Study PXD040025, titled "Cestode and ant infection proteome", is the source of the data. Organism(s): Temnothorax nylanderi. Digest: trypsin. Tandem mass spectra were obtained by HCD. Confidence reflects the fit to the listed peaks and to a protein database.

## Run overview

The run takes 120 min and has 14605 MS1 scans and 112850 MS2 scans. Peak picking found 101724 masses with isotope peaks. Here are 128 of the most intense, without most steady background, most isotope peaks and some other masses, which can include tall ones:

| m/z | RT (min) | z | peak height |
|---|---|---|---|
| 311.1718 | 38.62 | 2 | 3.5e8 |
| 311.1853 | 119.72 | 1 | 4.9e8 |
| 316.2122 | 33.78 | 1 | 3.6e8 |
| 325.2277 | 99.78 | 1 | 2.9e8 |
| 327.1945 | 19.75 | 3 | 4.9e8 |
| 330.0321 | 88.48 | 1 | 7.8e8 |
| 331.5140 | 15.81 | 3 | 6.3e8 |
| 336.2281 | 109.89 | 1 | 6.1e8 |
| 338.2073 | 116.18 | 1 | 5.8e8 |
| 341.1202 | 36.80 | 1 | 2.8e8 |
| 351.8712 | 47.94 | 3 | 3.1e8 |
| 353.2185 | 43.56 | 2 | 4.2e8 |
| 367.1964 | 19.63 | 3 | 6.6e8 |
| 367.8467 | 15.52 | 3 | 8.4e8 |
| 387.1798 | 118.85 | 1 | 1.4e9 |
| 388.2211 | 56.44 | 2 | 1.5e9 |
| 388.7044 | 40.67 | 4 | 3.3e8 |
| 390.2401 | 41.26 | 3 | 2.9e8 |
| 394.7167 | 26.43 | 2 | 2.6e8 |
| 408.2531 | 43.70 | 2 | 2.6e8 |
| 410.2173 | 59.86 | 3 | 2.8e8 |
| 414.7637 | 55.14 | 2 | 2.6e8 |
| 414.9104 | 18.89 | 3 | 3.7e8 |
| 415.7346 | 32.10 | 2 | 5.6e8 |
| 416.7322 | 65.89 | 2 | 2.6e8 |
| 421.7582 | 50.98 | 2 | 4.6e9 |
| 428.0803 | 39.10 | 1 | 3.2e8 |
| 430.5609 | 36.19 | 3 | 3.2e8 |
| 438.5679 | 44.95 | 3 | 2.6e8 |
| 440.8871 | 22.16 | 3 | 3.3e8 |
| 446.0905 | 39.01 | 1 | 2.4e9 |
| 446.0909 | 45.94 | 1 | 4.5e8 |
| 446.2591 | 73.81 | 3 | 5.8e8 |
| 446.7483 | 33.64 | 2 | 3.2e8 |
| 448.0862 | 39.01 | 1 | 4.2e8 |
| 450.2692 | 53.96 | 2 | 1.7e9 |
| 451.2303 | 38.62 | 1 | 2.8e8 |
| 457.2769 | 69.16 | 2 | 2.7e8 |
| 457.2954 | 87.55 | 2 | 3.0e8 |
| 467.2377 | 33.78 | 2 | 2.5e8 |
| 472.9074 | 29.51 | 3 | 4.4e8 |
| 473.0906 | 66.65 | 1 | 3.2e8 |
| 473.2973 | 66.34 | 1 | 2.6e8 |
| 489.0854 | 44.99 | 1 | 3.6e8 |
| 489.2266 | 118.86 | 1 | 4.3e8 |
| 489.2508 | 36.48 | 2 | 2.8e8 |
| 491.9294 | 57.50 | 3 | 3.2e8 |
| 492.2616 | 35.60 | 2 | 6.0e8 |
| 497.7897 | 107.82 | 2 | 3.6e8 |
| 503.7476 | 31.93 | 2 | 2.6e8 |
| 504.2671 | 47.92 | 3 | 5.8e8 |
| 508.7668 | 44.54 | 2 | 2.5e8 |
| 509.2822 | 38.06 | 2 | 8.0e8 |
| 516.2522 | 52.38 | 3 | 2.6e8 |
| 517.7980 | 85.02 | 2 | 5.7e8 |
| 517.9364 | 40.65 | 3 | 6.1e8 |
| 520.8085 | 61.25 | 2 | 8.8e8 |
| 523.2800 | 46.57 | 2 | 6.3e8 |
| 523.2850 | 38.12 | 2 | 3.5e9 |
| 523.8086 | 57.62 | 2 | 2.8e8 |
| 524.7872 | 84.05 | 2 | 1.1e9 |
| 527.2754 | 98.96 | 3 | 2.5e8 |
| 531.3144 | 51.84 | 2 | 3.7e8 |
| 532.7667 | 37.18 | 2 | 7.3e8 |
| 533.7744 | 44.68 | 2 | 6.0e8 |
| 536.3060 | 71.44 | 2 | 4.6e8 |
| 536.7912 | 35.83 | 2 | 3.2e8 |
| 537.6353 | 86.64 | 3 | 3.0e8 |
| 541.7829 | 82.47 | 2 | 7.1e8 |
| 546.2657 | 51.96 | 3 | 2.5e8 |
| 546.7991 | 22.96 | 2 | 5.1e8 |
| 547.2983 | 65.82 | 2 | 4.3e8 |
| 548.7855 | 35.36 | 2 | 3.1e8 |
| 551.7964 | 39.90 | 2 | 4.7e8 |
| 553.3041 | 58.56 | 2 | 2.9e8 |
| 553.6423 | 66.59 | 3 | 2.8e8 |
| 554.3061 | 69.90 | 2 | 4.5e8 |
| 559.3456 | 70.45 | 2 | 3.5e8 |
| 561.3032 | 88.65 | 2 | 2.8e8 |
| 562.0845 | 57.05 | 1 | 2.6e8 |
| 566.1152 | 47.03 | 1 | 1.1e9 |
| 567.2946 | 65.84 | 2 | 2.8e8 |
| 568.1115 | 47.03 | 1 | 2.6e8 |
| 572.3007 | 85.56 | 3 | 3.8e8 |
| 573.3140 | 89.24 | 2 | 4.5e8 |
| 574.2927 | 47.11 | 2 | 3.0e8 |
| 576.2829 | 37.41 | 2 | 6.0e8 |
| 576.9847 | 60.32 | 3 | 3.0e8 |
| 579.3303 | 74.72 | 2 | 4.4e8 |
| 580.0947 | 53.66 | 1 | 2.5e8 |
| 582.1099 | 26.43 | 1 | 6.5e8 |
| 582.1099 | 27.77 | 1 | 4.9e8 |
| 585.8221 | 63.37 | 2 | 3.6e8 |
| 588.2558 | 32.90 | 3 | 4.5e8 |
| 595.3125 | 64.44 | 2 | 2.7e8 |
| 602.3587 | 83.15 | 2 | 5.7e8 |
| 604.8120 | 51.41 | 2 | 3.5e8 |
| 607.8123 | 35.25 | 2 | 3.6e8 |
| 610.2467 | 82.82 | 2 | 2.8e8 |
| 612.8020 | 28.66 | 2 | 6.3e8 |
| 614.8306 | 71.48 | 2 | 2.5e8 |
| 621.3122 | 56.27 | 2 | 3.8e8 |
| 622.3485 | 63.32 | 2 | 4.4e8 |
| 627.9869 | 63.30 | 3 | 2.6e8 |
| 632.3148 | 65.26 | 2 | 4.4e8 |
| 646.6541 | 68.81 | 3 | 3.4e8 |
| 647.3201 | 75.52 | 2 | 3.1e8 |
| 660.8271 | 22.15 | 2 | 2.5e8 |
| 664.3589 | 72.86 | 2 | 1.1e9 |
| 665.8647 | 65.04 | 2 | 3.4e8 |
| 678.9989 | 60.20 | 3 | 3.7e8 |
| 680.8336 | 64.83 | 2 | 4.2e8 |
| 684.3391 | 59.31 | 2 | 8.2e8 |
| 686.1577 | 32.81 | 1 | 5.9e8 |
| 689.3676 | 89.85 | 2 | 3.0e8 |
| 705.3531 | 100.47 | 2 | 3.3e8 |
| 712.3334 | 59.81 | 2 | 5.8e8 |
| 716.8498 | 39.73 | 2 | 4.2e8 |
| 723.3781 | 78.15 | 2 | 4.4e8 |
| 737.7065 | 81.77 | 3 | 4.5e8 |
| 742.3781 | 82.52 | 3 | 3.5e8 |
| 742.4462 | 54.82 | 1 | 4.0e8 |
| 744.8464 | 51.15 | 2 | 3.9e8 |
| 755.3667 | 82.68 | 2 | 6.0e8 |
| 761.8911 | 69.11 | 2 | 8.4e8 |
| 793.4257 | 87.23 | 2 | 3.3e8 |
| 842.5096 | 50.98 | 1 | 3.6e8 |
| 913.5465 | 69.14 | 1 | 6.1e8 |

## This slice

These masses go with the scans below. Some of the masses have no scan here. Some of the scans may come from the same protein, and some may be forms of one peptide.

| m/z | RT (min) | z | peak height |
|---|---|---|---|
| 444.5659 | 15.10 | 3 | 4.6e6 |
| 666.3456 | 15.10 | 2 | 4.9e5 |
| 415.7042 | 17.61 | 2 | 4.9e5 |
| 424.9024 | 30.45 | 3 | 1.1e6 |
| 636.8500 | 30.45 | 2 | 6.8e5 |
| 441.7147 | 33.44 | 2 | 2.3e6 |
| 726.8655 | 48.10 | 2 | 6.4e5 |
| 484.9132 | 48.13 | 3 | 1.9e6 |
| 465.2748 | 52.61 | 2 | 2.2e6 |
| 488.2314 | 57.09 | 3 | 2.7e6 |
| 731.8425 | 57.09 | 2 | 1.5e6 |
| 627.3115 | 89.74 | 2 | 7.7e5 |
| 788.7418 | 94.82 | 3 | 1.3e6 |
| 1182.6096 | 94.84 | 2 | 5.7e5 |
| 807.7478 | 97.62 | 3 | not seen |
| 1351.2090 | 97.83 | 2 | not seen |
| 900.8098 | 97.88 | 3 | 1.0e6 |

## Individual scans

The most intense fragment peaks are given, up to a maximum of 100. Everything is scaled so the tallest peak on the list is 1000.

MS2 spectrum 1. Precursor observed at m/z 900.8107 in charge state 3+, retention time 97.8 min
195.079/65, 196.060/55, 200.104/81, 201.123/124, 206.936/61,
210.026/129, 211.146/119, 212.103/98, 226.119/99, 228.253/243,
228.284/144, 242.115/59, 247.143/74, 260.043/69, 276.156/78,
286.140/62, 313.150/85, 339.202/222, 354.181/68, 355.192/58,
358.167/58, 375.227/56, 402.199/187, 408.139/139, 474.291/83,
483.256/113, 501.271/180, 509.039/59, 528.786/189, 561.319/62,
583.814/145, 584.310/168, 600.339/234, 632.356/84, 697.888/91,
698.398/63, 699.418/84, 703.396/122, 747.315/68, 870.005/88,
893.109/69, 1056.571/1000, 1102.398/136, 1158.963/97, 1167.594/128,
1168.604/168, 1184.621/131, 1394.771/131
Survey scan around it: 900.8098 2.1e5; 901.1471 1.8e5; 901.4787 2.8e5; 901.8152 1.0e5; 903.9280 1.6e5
Peak identities:
- 276.156: y2 +EK
- 375.227: y3 +V
- 474.291: y4 +V
- 561.319: y5 +S
- 632.356: y6 +A
- 703.396: y7 +A
- 1056.571: y10 +PQQ
- 528.786: y10²⁺
- 1184.621: y11 +Q
- 1394.771: y13 +PI
- 697.888: y13²⁺
- 402.199: b4
- 501.271: b5 +V
- 600.339: b6 +V
- 1167.594: y11-NH3
- 583.814: y11-H2O²⁺
- 584.310: y11-NH3²⁺
- 313.150: b3-H2O
- 483.256: b5-H2O
- 200.104: int(QA)
- 201.123: int(SL)
- 211.146: int(PI)
- 226.119: int(QP)
- 339.202: int(PIQ)
- 354.181: int(QPQ)
- 408.139: int(YED)
- 1168.604: y11-NH3 M+1
Call: TTQAVVVSLYEDPIQPQQAASVVEK, 99%
From: Profilin (LOC112468604, A0A6J1RLV6, Temnothorax curvispinosus)

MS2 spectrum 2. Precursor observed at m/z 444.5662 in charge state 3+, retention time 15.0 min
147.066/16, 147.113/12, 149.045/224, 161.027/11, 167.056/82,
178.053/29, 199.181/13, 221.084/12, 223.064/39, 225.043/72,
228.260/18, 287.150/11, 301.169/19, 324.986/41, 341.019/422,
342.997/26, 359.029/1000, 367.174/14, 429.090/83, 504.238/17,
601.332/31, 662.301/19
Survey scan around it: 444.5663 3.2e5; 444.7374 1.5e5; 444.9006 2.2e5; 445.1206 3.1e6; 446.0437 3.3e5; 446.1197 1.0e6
Peak identities:
- 147.113: y1 +K
- 601.332: y6
- 301.169: y6²⁺
- 367.174: b4
- 504.238: b5 +H
Call: SAHAHLNPGTQAK, 90%
From: Pheromone-binding protein Gp-9-like (LOC112468415, A0A6J1RL28, Temnothorax curvispinosus)

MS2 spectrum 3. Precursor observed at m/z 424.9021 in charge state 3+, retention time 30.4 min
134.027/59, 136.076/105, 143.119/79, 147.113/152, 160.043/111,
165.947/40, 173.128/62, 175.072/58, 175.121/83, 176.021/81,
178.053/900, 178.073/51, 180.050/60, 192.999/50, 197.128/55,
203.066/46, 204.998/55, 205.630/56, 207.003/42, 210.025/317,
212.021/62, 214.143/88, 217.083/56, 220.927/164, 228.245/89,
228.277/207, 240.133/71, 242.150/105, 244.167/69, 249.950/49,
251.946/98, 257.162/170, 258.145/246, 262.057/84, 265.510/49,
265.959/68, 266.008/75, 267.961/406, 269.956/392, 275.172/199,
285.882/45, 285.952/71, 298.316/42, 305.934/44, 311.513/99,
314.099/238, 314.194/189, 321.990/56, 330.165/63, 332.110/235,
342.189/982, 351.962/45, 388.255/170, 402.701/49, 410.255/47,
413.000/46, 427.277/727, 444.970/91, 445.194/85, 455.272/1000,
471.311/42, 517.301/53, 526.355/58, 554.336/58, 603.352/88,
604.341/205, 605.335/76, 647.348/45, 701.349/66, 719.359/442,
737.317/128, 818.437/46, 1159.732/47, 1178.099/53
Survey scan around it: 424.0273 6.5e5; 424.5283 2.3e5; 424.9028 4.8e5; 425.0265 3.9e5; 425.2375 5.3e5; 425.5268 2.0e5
Peak identities:
- 147.113: y1 +K
- 275.172: y2 +Q
- 388.255: y3 +I
- 517.301: y4 +E
- 719.359: y6 +DS
- 818.437: y7 +V
- 342.189: b3 +RGQ
- 455.272: b4 +I
- 554.336: b5 +V
- 257.162: y2-H2O
- 258.145: y2-NH3
- 701.349: y6-H2O
- 314.194: a3
- 427.277: a4
- 314.099: int(DSE-H2O)
- 330.165: int(SEI)
- 332.110: int(DSE)
- 445.194: int(DSEI)
Call: RGQIVDSEIQK, 99%
From: Pheromone-binding protein Gp-9-like (LOC112468415, A0A6J1RL28, Temnothorax curvispinosus)

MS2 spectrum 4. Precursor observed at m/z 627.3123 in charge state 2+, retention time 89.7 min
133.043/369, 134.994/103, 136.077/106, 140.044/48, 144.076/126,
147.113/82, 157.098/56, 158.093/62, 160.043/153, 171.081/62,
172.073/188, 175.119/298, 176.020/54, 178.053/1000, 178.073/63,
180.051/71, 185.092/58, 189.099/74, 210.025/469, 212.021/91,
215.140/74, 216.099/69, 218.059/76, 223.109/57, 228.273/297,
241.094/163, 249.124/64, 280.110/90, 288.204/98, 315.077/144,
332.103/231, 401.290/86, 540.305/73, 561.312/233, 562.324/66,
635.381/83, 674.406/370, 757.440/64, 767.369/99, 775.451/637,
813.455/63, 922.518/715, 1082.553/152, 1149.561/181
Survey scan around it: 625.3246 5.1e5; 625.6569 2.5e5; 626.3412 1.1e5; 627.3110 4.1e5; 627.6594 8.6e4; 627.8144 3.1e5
Peak identities:
- 175.119: y1 +R
- 288.204: y2 +L
- 401.290: y3 +I
- 561.312: y4 +C[+57.0215]
- 674.406: y5 +L
- 775.451: y6 +T
- 922.518: y7 +F
- 1082.553: y8 +C[+57.0215]
- 172.073: b2 +NG
- 332.103: b3 +C[+57.0215]
- 158.093: y1-NH3
- 757.440: y6-H2O
- 315.077: b3-NH3
- 144.076: a2
- 215.140: int(TL)
- 218.059: int(GC[+57.0215])
- 249.124: int(FT)
- 133.043: imm C(cam)
Call: NGC[+57.0215]FTLC[+57.0215]ILR, 99%
From: Pheromone-binding protein Gp-9-like (LOC112468415, A0A6J1RL28, Temnothorax curvispinosus)

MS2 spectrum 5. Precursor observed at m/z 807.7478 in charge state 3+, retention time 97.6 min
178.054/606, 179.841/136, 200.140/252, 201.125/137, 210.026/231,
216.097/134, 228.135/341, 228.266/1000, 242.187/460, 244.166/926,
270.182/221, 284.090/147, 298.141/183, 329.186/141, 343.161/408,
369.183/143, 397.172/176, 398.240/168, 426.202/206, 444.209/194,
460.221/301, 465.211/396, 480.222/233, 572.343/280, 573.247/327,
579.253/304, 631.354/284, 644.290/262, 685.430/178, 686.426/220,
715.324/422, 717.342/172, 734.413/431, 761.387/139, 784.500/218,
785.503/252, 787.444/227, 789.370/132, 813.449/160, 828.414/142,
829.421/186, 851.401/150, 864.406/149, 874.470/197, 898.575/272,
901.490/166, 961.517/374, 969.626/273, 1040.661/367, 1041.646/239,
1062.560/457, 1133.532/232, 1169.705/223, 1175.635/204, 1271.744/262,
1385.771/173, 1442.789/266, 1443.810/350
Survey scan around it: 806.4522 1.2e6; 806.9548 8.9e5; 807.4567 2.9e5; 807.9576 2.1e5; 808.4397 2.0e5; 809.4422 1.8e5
Peak identities:
- 631.354: y6
- 787.444: y8 +GV
- 874.470: y9 +S
- 961.517: y10 +S
- 1062.560: y11 +T
- 1175.635: y12 +L
- 270.182: b2 +[+57.0215]-LV
- 398.240: b3 +Q
- 761.387: b6 +SFE
- 1133.532: b9 +EQD
- 242.187: a2
Call: [+57.0215]-LVQSFEEQDILTSSGVTLAGNR, 35% or something unlisted, 65%
From: Profilin (LOC112468604, A0A6J1RLV6, Temnothorax curvispinosus), if the peptide is right

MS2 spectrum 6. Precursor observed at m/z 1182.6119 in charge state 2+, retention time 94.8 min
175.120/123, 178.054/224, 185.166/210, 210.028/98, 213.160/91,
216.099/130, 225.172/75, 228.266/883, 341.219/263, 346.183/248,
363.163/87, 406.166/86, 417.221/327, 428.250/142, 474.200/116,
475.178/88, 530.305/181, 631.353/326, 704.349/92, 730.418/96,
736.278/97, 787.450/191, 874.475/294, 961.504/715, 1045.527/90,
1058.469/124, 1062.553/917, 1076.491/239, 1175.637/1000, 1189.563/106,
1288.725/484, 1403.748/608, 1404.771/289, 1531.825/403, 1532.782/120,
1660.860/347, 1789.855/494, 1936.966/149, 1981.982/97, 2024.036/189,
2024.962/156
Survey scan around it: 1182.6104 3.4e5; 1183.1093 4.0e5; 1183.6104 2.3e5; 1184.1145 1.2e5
Peak identities:
- 175.120: y1 +R
- 346.183: y3 +GN
- 417.221: y4 +A
- 530.305: y5 +L
- 631.353: y6 +T
- 730.418: y7 +V
- 787.450: y8 +G
- 874.475: y9 +S
- 961.504: y10 +S
- 1062.553: y11 +T
- 1175.637: y12 +L
- 1288.725: y13 +I
- 1403.748: y14 +D
- 1531.825: y15 +Q
- 1660.860: y16 +E
- 1936.966: y18 +FE
- 213.160: b2 +LV
- 341.219: b3 +Q
- 428.250: b4 +S
- 1076.491: b9
- 1189.563: b10 +I
- 1045.527: y11-NH3
- 1058.469: b9-H2O
- 185.166: a2
- 216.099: int(QS)
Call: LVQSFEEQDILTSSGVTLAGNR, 99%
From: Profilin (LOC112468604, A0A6J1RLV6, Temnothorax curvispinosus)

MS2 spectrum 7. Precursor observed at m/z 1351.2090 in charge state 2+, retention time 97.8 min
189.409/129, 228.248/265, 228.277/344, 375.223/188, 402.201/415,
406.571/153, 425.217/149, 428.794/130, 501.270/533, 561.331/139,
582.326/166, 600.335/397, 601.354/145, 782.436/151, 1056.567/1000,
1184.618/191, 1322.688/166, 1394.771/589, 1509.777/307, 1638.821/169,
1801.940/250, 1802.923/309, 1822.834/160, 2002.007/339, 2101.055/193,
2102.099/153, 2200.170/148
Peak identities:
- 375.223: y3 +VEK
- 561.331: y5 +SV
- 1056.567: y10
- 1184.618: y11 +Q
- 1394.771: y13 +PI
- 1509.777: y14 +D
- 1638.821: y15 +E
- 2002.007: y18 +SLY
- 2101.055: y19 +V
- 2200.170: y20 +V
- 402.201: b4
- 501.270: b5 +V
- 600.335: b6 +V
- 582.326: b6-H2O
- 425.217: int(PQQA)
Call: TTQAVVVSLYEDPIQPQQAASVVEK selected as M+1, 90%
From: Profilin (LOC112468604, A0A6J1RLV6, Temnothorax curvispinosus)

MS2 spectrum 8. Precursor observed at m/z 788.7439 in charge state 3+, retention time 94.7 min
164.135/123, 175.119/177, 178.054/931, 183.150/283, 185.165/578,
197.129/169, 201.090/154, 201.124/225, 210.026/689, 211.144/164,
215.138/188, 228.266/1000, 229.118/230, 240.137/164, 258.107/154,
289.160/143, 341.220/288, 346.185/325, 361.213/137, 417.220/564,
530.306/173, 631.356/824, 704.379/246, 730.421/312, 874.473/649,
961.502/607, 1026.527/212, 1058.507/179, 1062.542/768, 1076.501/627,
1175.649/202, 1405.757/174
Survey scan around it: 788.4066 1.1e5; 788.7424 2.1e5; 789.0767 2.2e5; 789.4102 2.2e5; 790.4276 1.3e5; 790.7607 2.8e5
Same neutral mass as scan 6, at another charge and at about the same time. Shared peaks include scan 6's y4, y5, y6, y7, y9, y10, y11 and y12.
Peak identities:
- 175.119: y1 +R
- 289.160: y2 +N
- 346.185: y3 +G
- 417.220: y4 +A
- 530.306: y5 +L
- 631.356: y6 +T
- 730.421: y7 +V
- 874.473: y9 +SG
- 961.502: y10 +S
- 1062.542: y11 +T
- 1175.649: y12 +L
- 341.220: b3 +LVQ
- 1076.501: b9
- 185.165: a2
- 197.129: int(LT-H2O)
- 201.124: int(VT)
- 215.138: int(LT)
- 229.118: int(DI)
- 258.107: int(EQ)
Call: LVQSFEEQDILTSSGVTLAGNR, 99%
From: Profilin (LOC112468604, A0A6J1RLV6, Temnothorax curvispinosus)

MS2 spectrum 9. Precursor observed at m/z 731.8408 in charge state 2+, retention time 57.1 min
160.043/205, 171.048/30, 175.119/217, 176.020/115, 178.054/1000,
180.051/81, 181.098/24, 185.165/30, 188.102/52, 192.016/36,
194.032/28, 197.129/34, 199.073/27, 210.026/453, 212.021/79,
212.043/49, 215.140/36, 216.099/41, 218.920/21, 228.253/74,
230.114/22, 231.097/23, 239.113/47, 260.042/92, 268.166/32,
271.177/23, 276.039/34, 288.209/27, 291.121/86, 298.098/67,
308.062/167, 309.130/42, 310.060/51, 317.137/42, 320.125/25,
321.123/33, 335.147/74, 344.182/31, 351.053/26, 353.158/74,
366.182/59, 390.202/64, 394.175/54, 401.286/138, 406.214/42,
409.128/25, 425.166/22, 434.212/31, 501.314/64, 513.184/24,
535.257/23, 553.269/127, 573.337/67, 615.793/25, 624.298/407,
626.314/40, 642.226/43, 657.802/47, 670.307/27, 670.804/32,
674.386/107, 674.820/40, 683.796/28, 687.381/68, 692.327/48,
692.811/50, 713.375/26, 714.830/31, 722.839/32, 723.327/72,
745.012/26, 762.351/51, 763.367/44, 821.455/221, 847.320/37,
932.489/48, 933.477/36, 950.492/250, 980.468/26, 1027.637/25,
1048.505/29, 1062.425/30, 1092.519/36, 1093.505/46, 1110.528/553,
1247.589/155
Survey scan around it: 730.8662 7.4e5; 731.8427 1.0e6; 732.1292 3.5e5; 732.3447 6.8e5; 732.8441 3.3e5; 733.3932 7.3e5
Peak identities:
- 175.119: y1 +R
- 288.209: y2 +L
- 401.286: y3 +I
- 573.337: y5 +GD
- 674.386: y6 +T
- 821.455: y7 +F
- 950.492: y8 +E
- 1110.528: y9 +C[+57.0215]
- 1247.589: y10 +H
- 624.298: y10²⁺
- 674.820: y11²⁺ +T
- 216.099: b2 +NT
- 353.158: b3 +H
- 513.184: b4 +C[+57.0215]
- 642.226: b5 +E
- 271.177: y2-NH3
- 932.489: y8-H2O
- 933.477: y8-NH3
- 1092.519: y9-H2O
- 1093.505: y9-NH3
- 615.793: y10-NH3²⁺
- 199.073: b2-NH3
- 335.147: b3-H2O
- 188.102: a2
- 722.839: precursor-H2O²⁺
- 723.327: precursor-NH3²⁺
Call: NTHC[+57.0215]EFTGDILR, 99%
From: Vacuolar proton pump subunit B (LOC112462855, A0A6J1QUU1, Temnothorax curvispinosus)

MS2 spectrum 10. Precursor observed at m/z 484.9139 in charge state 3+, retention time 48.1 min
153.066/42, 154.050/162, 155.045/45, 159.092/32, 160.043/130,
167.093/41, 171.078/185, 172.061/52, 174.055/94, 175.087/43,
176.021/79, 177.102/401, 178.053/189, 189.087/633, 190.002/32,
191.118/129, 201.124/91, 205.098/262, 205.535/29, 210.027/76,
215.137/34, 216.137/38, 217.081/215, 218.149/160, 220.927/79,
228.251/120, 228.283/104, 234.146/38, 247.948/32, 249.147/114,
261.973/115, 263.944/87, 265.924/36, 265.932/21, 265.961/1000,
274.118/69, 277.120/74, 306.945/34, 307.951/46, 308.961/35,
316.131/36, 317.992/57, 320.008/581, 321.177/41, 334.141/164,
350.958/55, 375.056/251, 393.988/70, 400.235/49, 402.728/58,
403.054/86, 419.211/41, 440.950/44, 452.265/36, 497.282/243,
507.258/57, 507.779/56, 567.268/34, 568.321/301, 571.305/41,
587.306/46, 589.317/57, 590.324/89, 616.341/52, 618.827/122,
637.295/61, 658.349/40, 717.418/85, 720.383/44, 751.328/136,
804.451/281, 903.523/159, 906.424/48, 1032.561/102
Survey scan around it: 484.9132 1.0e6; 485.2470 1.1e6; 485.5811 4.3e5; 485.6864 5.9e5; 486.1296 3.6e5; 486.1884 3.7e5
Peak identities:
- 218.149: y2 +AK
- 589.317: y5 +EEL
- 717.418: y6 +K
- 804.451: y7 +S
- 402.728: y7²⁺
- 903.523: y8 +V
- 452.265: y8²⁺
- 1032.561: y9 +E
- 590.324: y10²⁺ +F
- 618.827: y11²⁺ +G
- 217.081: b2 +SE
- 201.124: y2-NH3
- 571.305: y5-H2O
- 507.779: y9-H2O²⁺
- 189.087: a2
- 316.131: int(EGF-H2O)
- 334.141: int(EGF)
Call: SEGFEVSKEELAK, 99%
From: Profilin (LOC112468604, A0A6J1RLV6, Temnothorax curvispinosus)

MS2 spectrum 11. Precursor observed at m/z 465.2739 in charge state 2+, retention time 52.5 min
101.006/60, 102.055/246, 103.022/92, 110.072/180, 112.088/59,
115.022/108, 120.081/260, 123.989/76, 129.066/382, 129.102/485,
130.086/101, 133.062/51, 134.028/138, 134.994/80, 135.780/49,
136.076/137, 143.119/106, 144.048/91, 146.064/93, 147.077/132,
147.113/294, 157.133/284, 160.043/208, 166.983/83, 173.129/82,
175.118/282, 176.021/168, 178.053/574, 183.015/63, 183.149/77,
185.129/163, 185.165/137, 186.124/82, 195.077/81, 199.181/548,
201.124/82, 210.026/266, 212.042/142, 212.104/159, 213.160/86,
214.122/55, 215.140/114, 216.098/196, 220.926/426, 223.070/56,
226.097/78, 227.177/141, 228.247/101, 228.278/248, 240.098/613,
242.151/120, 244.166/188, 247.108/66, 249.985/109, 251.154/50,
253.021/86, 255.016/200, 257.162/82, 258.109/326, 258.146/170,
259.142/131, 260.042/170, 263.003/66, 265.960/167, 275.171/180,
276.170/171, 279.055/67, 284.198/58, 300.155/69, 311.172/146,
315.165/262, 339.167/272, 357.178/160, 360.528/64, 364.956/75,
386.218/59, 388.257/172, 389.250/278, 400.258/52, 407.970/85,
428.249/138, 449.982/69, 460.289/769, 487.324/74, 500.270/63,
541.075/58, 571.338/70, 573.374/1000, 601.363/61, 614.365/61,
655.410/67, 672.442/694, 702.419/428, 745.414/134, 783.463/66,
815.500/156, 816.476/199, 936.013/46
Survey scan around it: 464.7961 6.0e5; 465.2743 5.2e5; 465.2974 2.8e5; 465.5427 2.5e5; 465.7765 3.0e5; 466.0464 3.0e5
Peak identities:
- 175.118: y1 +R
- 276.170: y2 +T
- 389.250: y3 +I
- 460.289: y4 +A
- 573.374: y5 +L
- 672.442: y6 +V
- 258.109: b2 +EQ
- 357.178: b3 +V
- 259.142: y2-NH3
- 655.410: y6-NH3
- 240.098: b2-H2O
- 339.167: b3-H2O
- 102.055: a1
- 284.198: int(VLA)
- 112.088: imm R-NH3
Call: EQVLAITR, 99%
From: Vacuolar proton pump subunit B (LOC112462855, A0A6J1QUU1, Temnothorax curvispinosus)

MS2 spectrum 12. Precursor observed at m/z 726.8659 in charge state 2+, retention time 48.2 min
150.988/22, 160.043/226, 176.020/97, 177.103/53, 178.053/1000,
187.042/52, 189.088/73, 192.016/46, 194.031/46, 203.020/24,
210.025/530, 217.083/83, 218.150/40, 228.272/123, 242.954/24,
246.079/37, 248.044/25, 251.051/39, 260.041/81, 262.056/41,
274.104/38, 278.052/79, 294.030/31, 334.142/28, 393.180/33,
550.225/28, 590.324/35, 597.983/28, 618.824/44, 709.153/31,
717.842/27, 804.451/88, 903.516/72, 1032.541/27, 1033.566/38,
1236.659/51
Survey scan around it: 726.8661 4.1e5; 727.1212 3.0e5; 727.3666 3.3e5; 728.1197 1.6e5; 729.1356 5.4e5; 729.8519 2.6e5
The same neutral mass as scan 10, at another charge and at about the same time. The peaks in common include that scan's b2, y2, y7, y8, y9, y10²⁺ and y11²⁺.
Peak identities:
- 218.150: y2 +AK
- 804.451: y7
- 903.516: y8 +V
- 1032.541: y9 +E
- 590.324: y10²⁺ +F
- 1236.659: y11 +G
- 618.824: y11²⁺
- 217.083: b2 +SE
- 274.104: b3 +G
- 550.225: b5 +FE
- 189.088: a2
Call: SEGFEVSKEELAK, 99%
From: Profilin (LOC112468604, A0A6J1RLV6, Temnothorax curvispinosus)

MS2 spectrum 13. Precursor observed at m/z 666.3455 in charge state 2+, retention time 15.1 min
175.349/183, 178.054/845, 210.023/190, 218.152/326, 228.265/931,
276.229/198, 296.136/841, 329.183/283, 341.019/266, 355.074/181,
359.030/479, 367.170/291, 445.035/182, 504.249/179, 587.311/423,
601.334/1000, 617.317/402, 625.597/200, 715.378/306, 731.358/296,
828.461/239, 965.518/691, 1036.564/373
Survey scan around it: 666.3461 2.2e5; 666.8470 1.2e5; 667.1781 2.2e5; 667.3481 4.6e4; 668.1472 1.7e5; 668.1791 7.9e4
Peak identities:
- 218.152: y2 +AK
- 601.334: y6
- 715.378: y7 +N
- 828.461: y8 +L
- 965.518: y9 +H
- 1036.564: y10 +A
- 587.311: y11²⁺ +H
- 296.136: b3 +SAH
- 367.170: b4 +A
- 617.317: b6 +HL
- 731.358: b7 +N
- 329.183: y3-NH3
Call: SAHAHLNPGTQAK, 99%
From: Pheromone-binding protein Gp-9-like (LOC112468415, A0A6J1RL28, Temnothorax curvispinosus)

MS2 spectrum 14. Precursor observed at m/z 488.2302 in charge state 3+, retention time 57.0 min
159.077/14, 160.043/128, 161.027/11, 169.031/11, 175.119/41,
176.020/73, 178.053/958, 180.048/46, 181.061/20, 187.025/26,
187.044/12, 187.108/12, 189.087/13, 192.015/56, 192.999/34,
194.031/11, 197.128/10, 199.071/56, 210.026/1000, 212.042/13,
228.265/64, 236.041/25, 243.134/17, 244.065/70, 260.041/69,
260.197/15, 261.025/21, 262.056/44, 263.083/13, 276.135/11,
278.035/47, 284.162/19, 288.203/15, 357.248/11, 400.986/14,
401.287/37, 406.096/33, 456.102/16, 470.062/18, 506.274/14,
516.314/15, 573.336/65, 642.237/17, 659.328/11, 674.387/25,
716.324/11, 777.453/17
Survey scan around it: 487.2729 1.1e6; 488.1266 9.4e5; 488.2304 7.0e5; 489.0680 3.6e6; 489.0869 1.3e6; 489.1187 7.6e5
The same neutral mass as scan 9, at another charge and at about the same time. Shared peaks include that scan's b5, y1, y2, y3, y5 and y6.
Peak identities:
- 175.119: y1 +R
- 288.203: y2 +L
- 401.287: y3 +I
- 516.314: y4 +D
- 573.336: y5 +G
- 674.387: y6 +T
- 642.237: b5
- 199.071: b2-NH3
Call: NTHC[+57.0215]EFTGDILR, 90%
From: Vacuolar proton pump subunit B (LOC112462855, A0A6J1QUU1, Temnothorax curvispinosus)

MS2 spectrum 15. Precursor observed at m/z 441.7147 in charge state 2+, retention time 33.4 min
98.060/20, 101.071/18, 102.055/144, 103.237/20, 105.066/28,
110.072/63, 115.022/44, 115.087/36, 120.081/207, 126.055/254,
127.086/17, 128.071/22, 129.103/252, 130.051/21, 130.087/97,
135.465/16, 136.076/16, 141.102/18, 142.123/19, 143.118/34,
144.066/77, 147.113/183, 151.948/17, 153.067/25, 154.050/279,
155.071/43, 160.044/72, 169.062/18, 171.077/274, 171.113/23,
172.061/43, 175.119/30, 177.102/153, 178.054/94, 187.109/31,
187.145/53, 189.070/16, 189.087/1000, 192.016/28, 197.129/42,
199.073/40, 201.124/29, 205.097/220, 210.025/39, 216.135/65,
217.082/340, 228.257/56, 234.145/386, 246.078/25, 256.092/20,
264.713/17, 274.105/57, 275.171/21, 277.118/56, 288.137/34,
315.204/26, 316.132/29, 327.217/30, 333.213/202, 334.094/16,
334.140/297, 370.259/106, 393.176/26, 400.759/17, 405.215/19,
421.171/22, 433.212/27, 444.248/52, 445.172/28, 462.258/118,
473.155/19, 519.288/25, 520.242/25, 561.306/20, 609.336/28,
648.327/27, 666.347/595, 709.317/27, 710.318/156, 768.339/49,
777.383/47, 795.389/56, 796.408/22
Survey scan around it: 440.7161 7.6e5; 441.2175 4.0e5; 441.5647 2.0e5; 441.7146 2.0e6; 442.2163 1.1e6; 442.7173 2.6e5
Against scan 12, this peptide measures about 570.30 Da lighter. Shared peaks include that scan's b2 and b3. Shifted by that mass: scan 12's y7 to 234.145 (y2 here), y8 to 333.213 (y3 here), y11 to 666.347 (y6 here).
Peak identities:
- 147.113: y1 +K
- 234.145: y2 +S
- 333.213: y3 +V
- 462.258: y4 +E
- 666.347: y6 +GF
- 795.389: y7 +E
- 217.082: b2 +SE
- 274.105: b3 +G
- 421.171: b4 +F
- 129.103: y1-H2O
- 130.087: y1-NH3
- 216.135: y2-H2O
- 315.204: y3-H2O
- 444.248: y4-H2O
- 648.327: y6-H2O
- 777.383: y7-H2O
- 199.073: b2-H2O
- 256.092: b3-H2O
- 189.087: a2
- 393.176: a4
- 177.102: int(GF-CO)
- 187.109: int(VS)
- 205.097: int(GF)
- 277.118: int(FE)
- 316.132: int(EGF-H2O)
- 334.140: int(EGF)
- 433.212: int(GFEV)
- 102.055: imm E
- 120.081: imm F
Call: SEGFEVSK, 99%
From: Profilin (LOC112468604, A0A6J1RLV6, Temnothorax curvispinosus)

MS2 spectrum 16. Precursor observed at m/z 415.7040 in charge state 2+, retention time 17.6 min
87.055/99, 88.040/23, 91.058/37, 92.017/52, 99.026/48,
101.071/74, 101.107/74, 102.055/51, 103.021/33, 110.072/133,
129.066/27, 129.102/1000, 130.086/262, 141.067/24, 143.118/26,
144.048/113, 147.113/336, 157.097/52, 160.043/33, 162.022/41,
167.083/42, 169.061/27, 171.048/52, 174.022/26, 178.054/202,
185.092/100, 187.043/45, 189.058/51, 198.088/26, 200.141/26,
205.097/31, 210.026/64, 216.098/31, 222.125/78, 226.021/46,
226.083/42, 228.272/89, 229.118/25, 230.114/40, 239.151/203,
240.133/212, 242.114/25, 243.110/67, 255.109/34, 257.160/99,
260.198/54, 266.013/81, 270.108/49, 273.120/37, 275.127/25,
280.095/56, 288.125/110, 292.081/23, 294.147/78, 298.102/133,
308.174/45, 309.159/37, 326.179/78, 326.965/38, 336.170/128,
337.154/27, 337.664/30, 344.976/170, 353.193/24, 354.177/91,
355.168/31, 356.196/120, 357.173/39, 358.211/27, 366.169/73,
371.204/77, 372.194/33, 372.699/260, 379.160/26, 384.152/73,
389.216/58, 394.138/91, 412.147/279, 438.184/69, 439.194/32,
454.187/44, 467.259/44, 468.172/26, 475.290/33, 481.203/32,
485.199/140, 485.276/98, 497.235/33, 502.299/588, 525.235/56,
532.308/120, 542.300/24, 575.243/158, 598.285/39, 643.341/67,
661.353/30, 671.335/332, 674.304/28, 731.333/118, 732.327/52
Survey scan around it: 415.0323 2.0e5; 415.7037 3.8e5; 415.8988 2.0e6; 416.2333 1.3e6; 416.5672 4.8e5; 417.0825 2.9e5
Peak identities:
- 147.113: y1 +K
- 438.184: y3 +C[+57.0215]M
- 575.243: y4 +H
- 288.125: y4²⁺
- 731.333: y6 +GV
- 366.169: y6²⁺
- 157.097: b2 +VG
- 130.086: y1-NH3
- 129.102: a2
- 454.187: int(GVHC[+57.0215])
- 101.107: imm K
- 110.072: imm H
Call: VGVHC[+57.0215]MK, 90%
From: Profilin (LOC112468604, A0A6J1RLV6, Temnothorax curvispinosus)

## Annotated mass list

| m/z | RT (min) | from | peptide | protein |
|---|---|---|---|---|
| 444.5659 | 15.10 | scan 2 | SAHAHLNPGTQAK | Pheromone-binding protein Gp-9-like (A0A6J1RL28) |
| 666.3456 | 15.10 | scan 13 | SAHAHLNPGTQAK | Pheromone-binding protein Gp-9-like (A0A6J1RL28) |
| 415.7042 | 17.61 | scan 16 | VGVHC[+57.0215]MK | Profilin (A0A6J1RLV6) |
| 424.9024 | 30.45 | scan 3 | RGQIVDSEIQK | Pheromone-binding protein Gp-9-like (A0A6J1RL28) |
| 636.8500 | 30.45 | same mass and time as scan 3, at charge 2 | RGQIVDSEIQK | Pheromone-binding protein Gp-9-like (A0A6J1RL28) |
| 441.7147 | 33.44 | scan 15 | SEGFEVSK | Profilin (A0A6J1RLV6) |
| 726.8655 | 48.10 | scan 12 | SEGFEVSKEELAK | Profilin (A0A6J1RLV6) |
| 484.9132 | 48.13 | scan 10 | SEGFEVSKEELAK | Profilin (A0A6J1RLV6) |
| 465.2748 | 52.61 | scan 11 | EQVLAITR | Vacuolar proton pump subunit B (A0A6J1QUU1) |
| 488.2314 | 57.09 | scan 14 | NTHC[+57.0215]EFTGDILR | Vacuolar proton pump subunit B (A0A6J1QUU1) |
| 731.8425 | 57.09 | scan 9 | NTHC[+57.0215]EFTGDILR | Vacuolar proton pump subunit B (A0A6J1QUU1) |
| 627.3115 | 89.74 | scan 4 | NGC[+57.0215]FTLC[+57.0215]ILR | Pheromone-binding protein Gp-9-like (A0A6J1RL28) |
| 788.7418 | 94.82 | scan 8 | LVQSFEEQDILTSSGVTLAGNR | Profilin (A0A6J1RLV6) |
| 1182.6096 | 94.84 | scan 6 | LVQSFEEQDILTSSGVTLAGNR | Profilin (A0A6J1RLV6) |
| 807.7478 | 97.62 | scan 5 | [+57.0215]-LVQSFEEQDILTSSGVTLAGNR (only a guess) | Profilin (A0A6J1RLV6), if the peptide is right |
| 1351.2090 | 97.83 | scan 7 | TTQAVVVSLYEDPIQPQQAASVVEK selected as M+1 | Profilin (A0A6J1RLV6) |
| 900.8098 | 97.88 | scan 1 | TTQAVVVSLYEDPIQPQQAASVVEK | Profilin (A0A6J1RLV6) |

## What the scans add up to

- Scans 1, 6, 7, 8, 10, 12, 15 and 16: 5 peptides of Profilin (LOC112468604, A0A6J1RLV6, Temnothorax curvispinosus). These scans cover residues 33-67 and 85-116 of its 126 residues. Scan 5 may belong here too.
- Scans 2, 3, 4 and 13: 3 peptides of Pheromone-binding protein Gp-9-like (LOC112468415, A0A6J1RL28, Temnothorax curvispinosus). These scans cover residues 79-88, 90-100 and 107-119 of its 153 residues.
- Scans 9, 11 and 14: 2 peptides of Vacuolar proton pump subunit B (LOC112462855, A0A6J1QUU1, Temnothorax curvispinosus). These scans cover residues 14-21 and 93-104 of its 495 residues.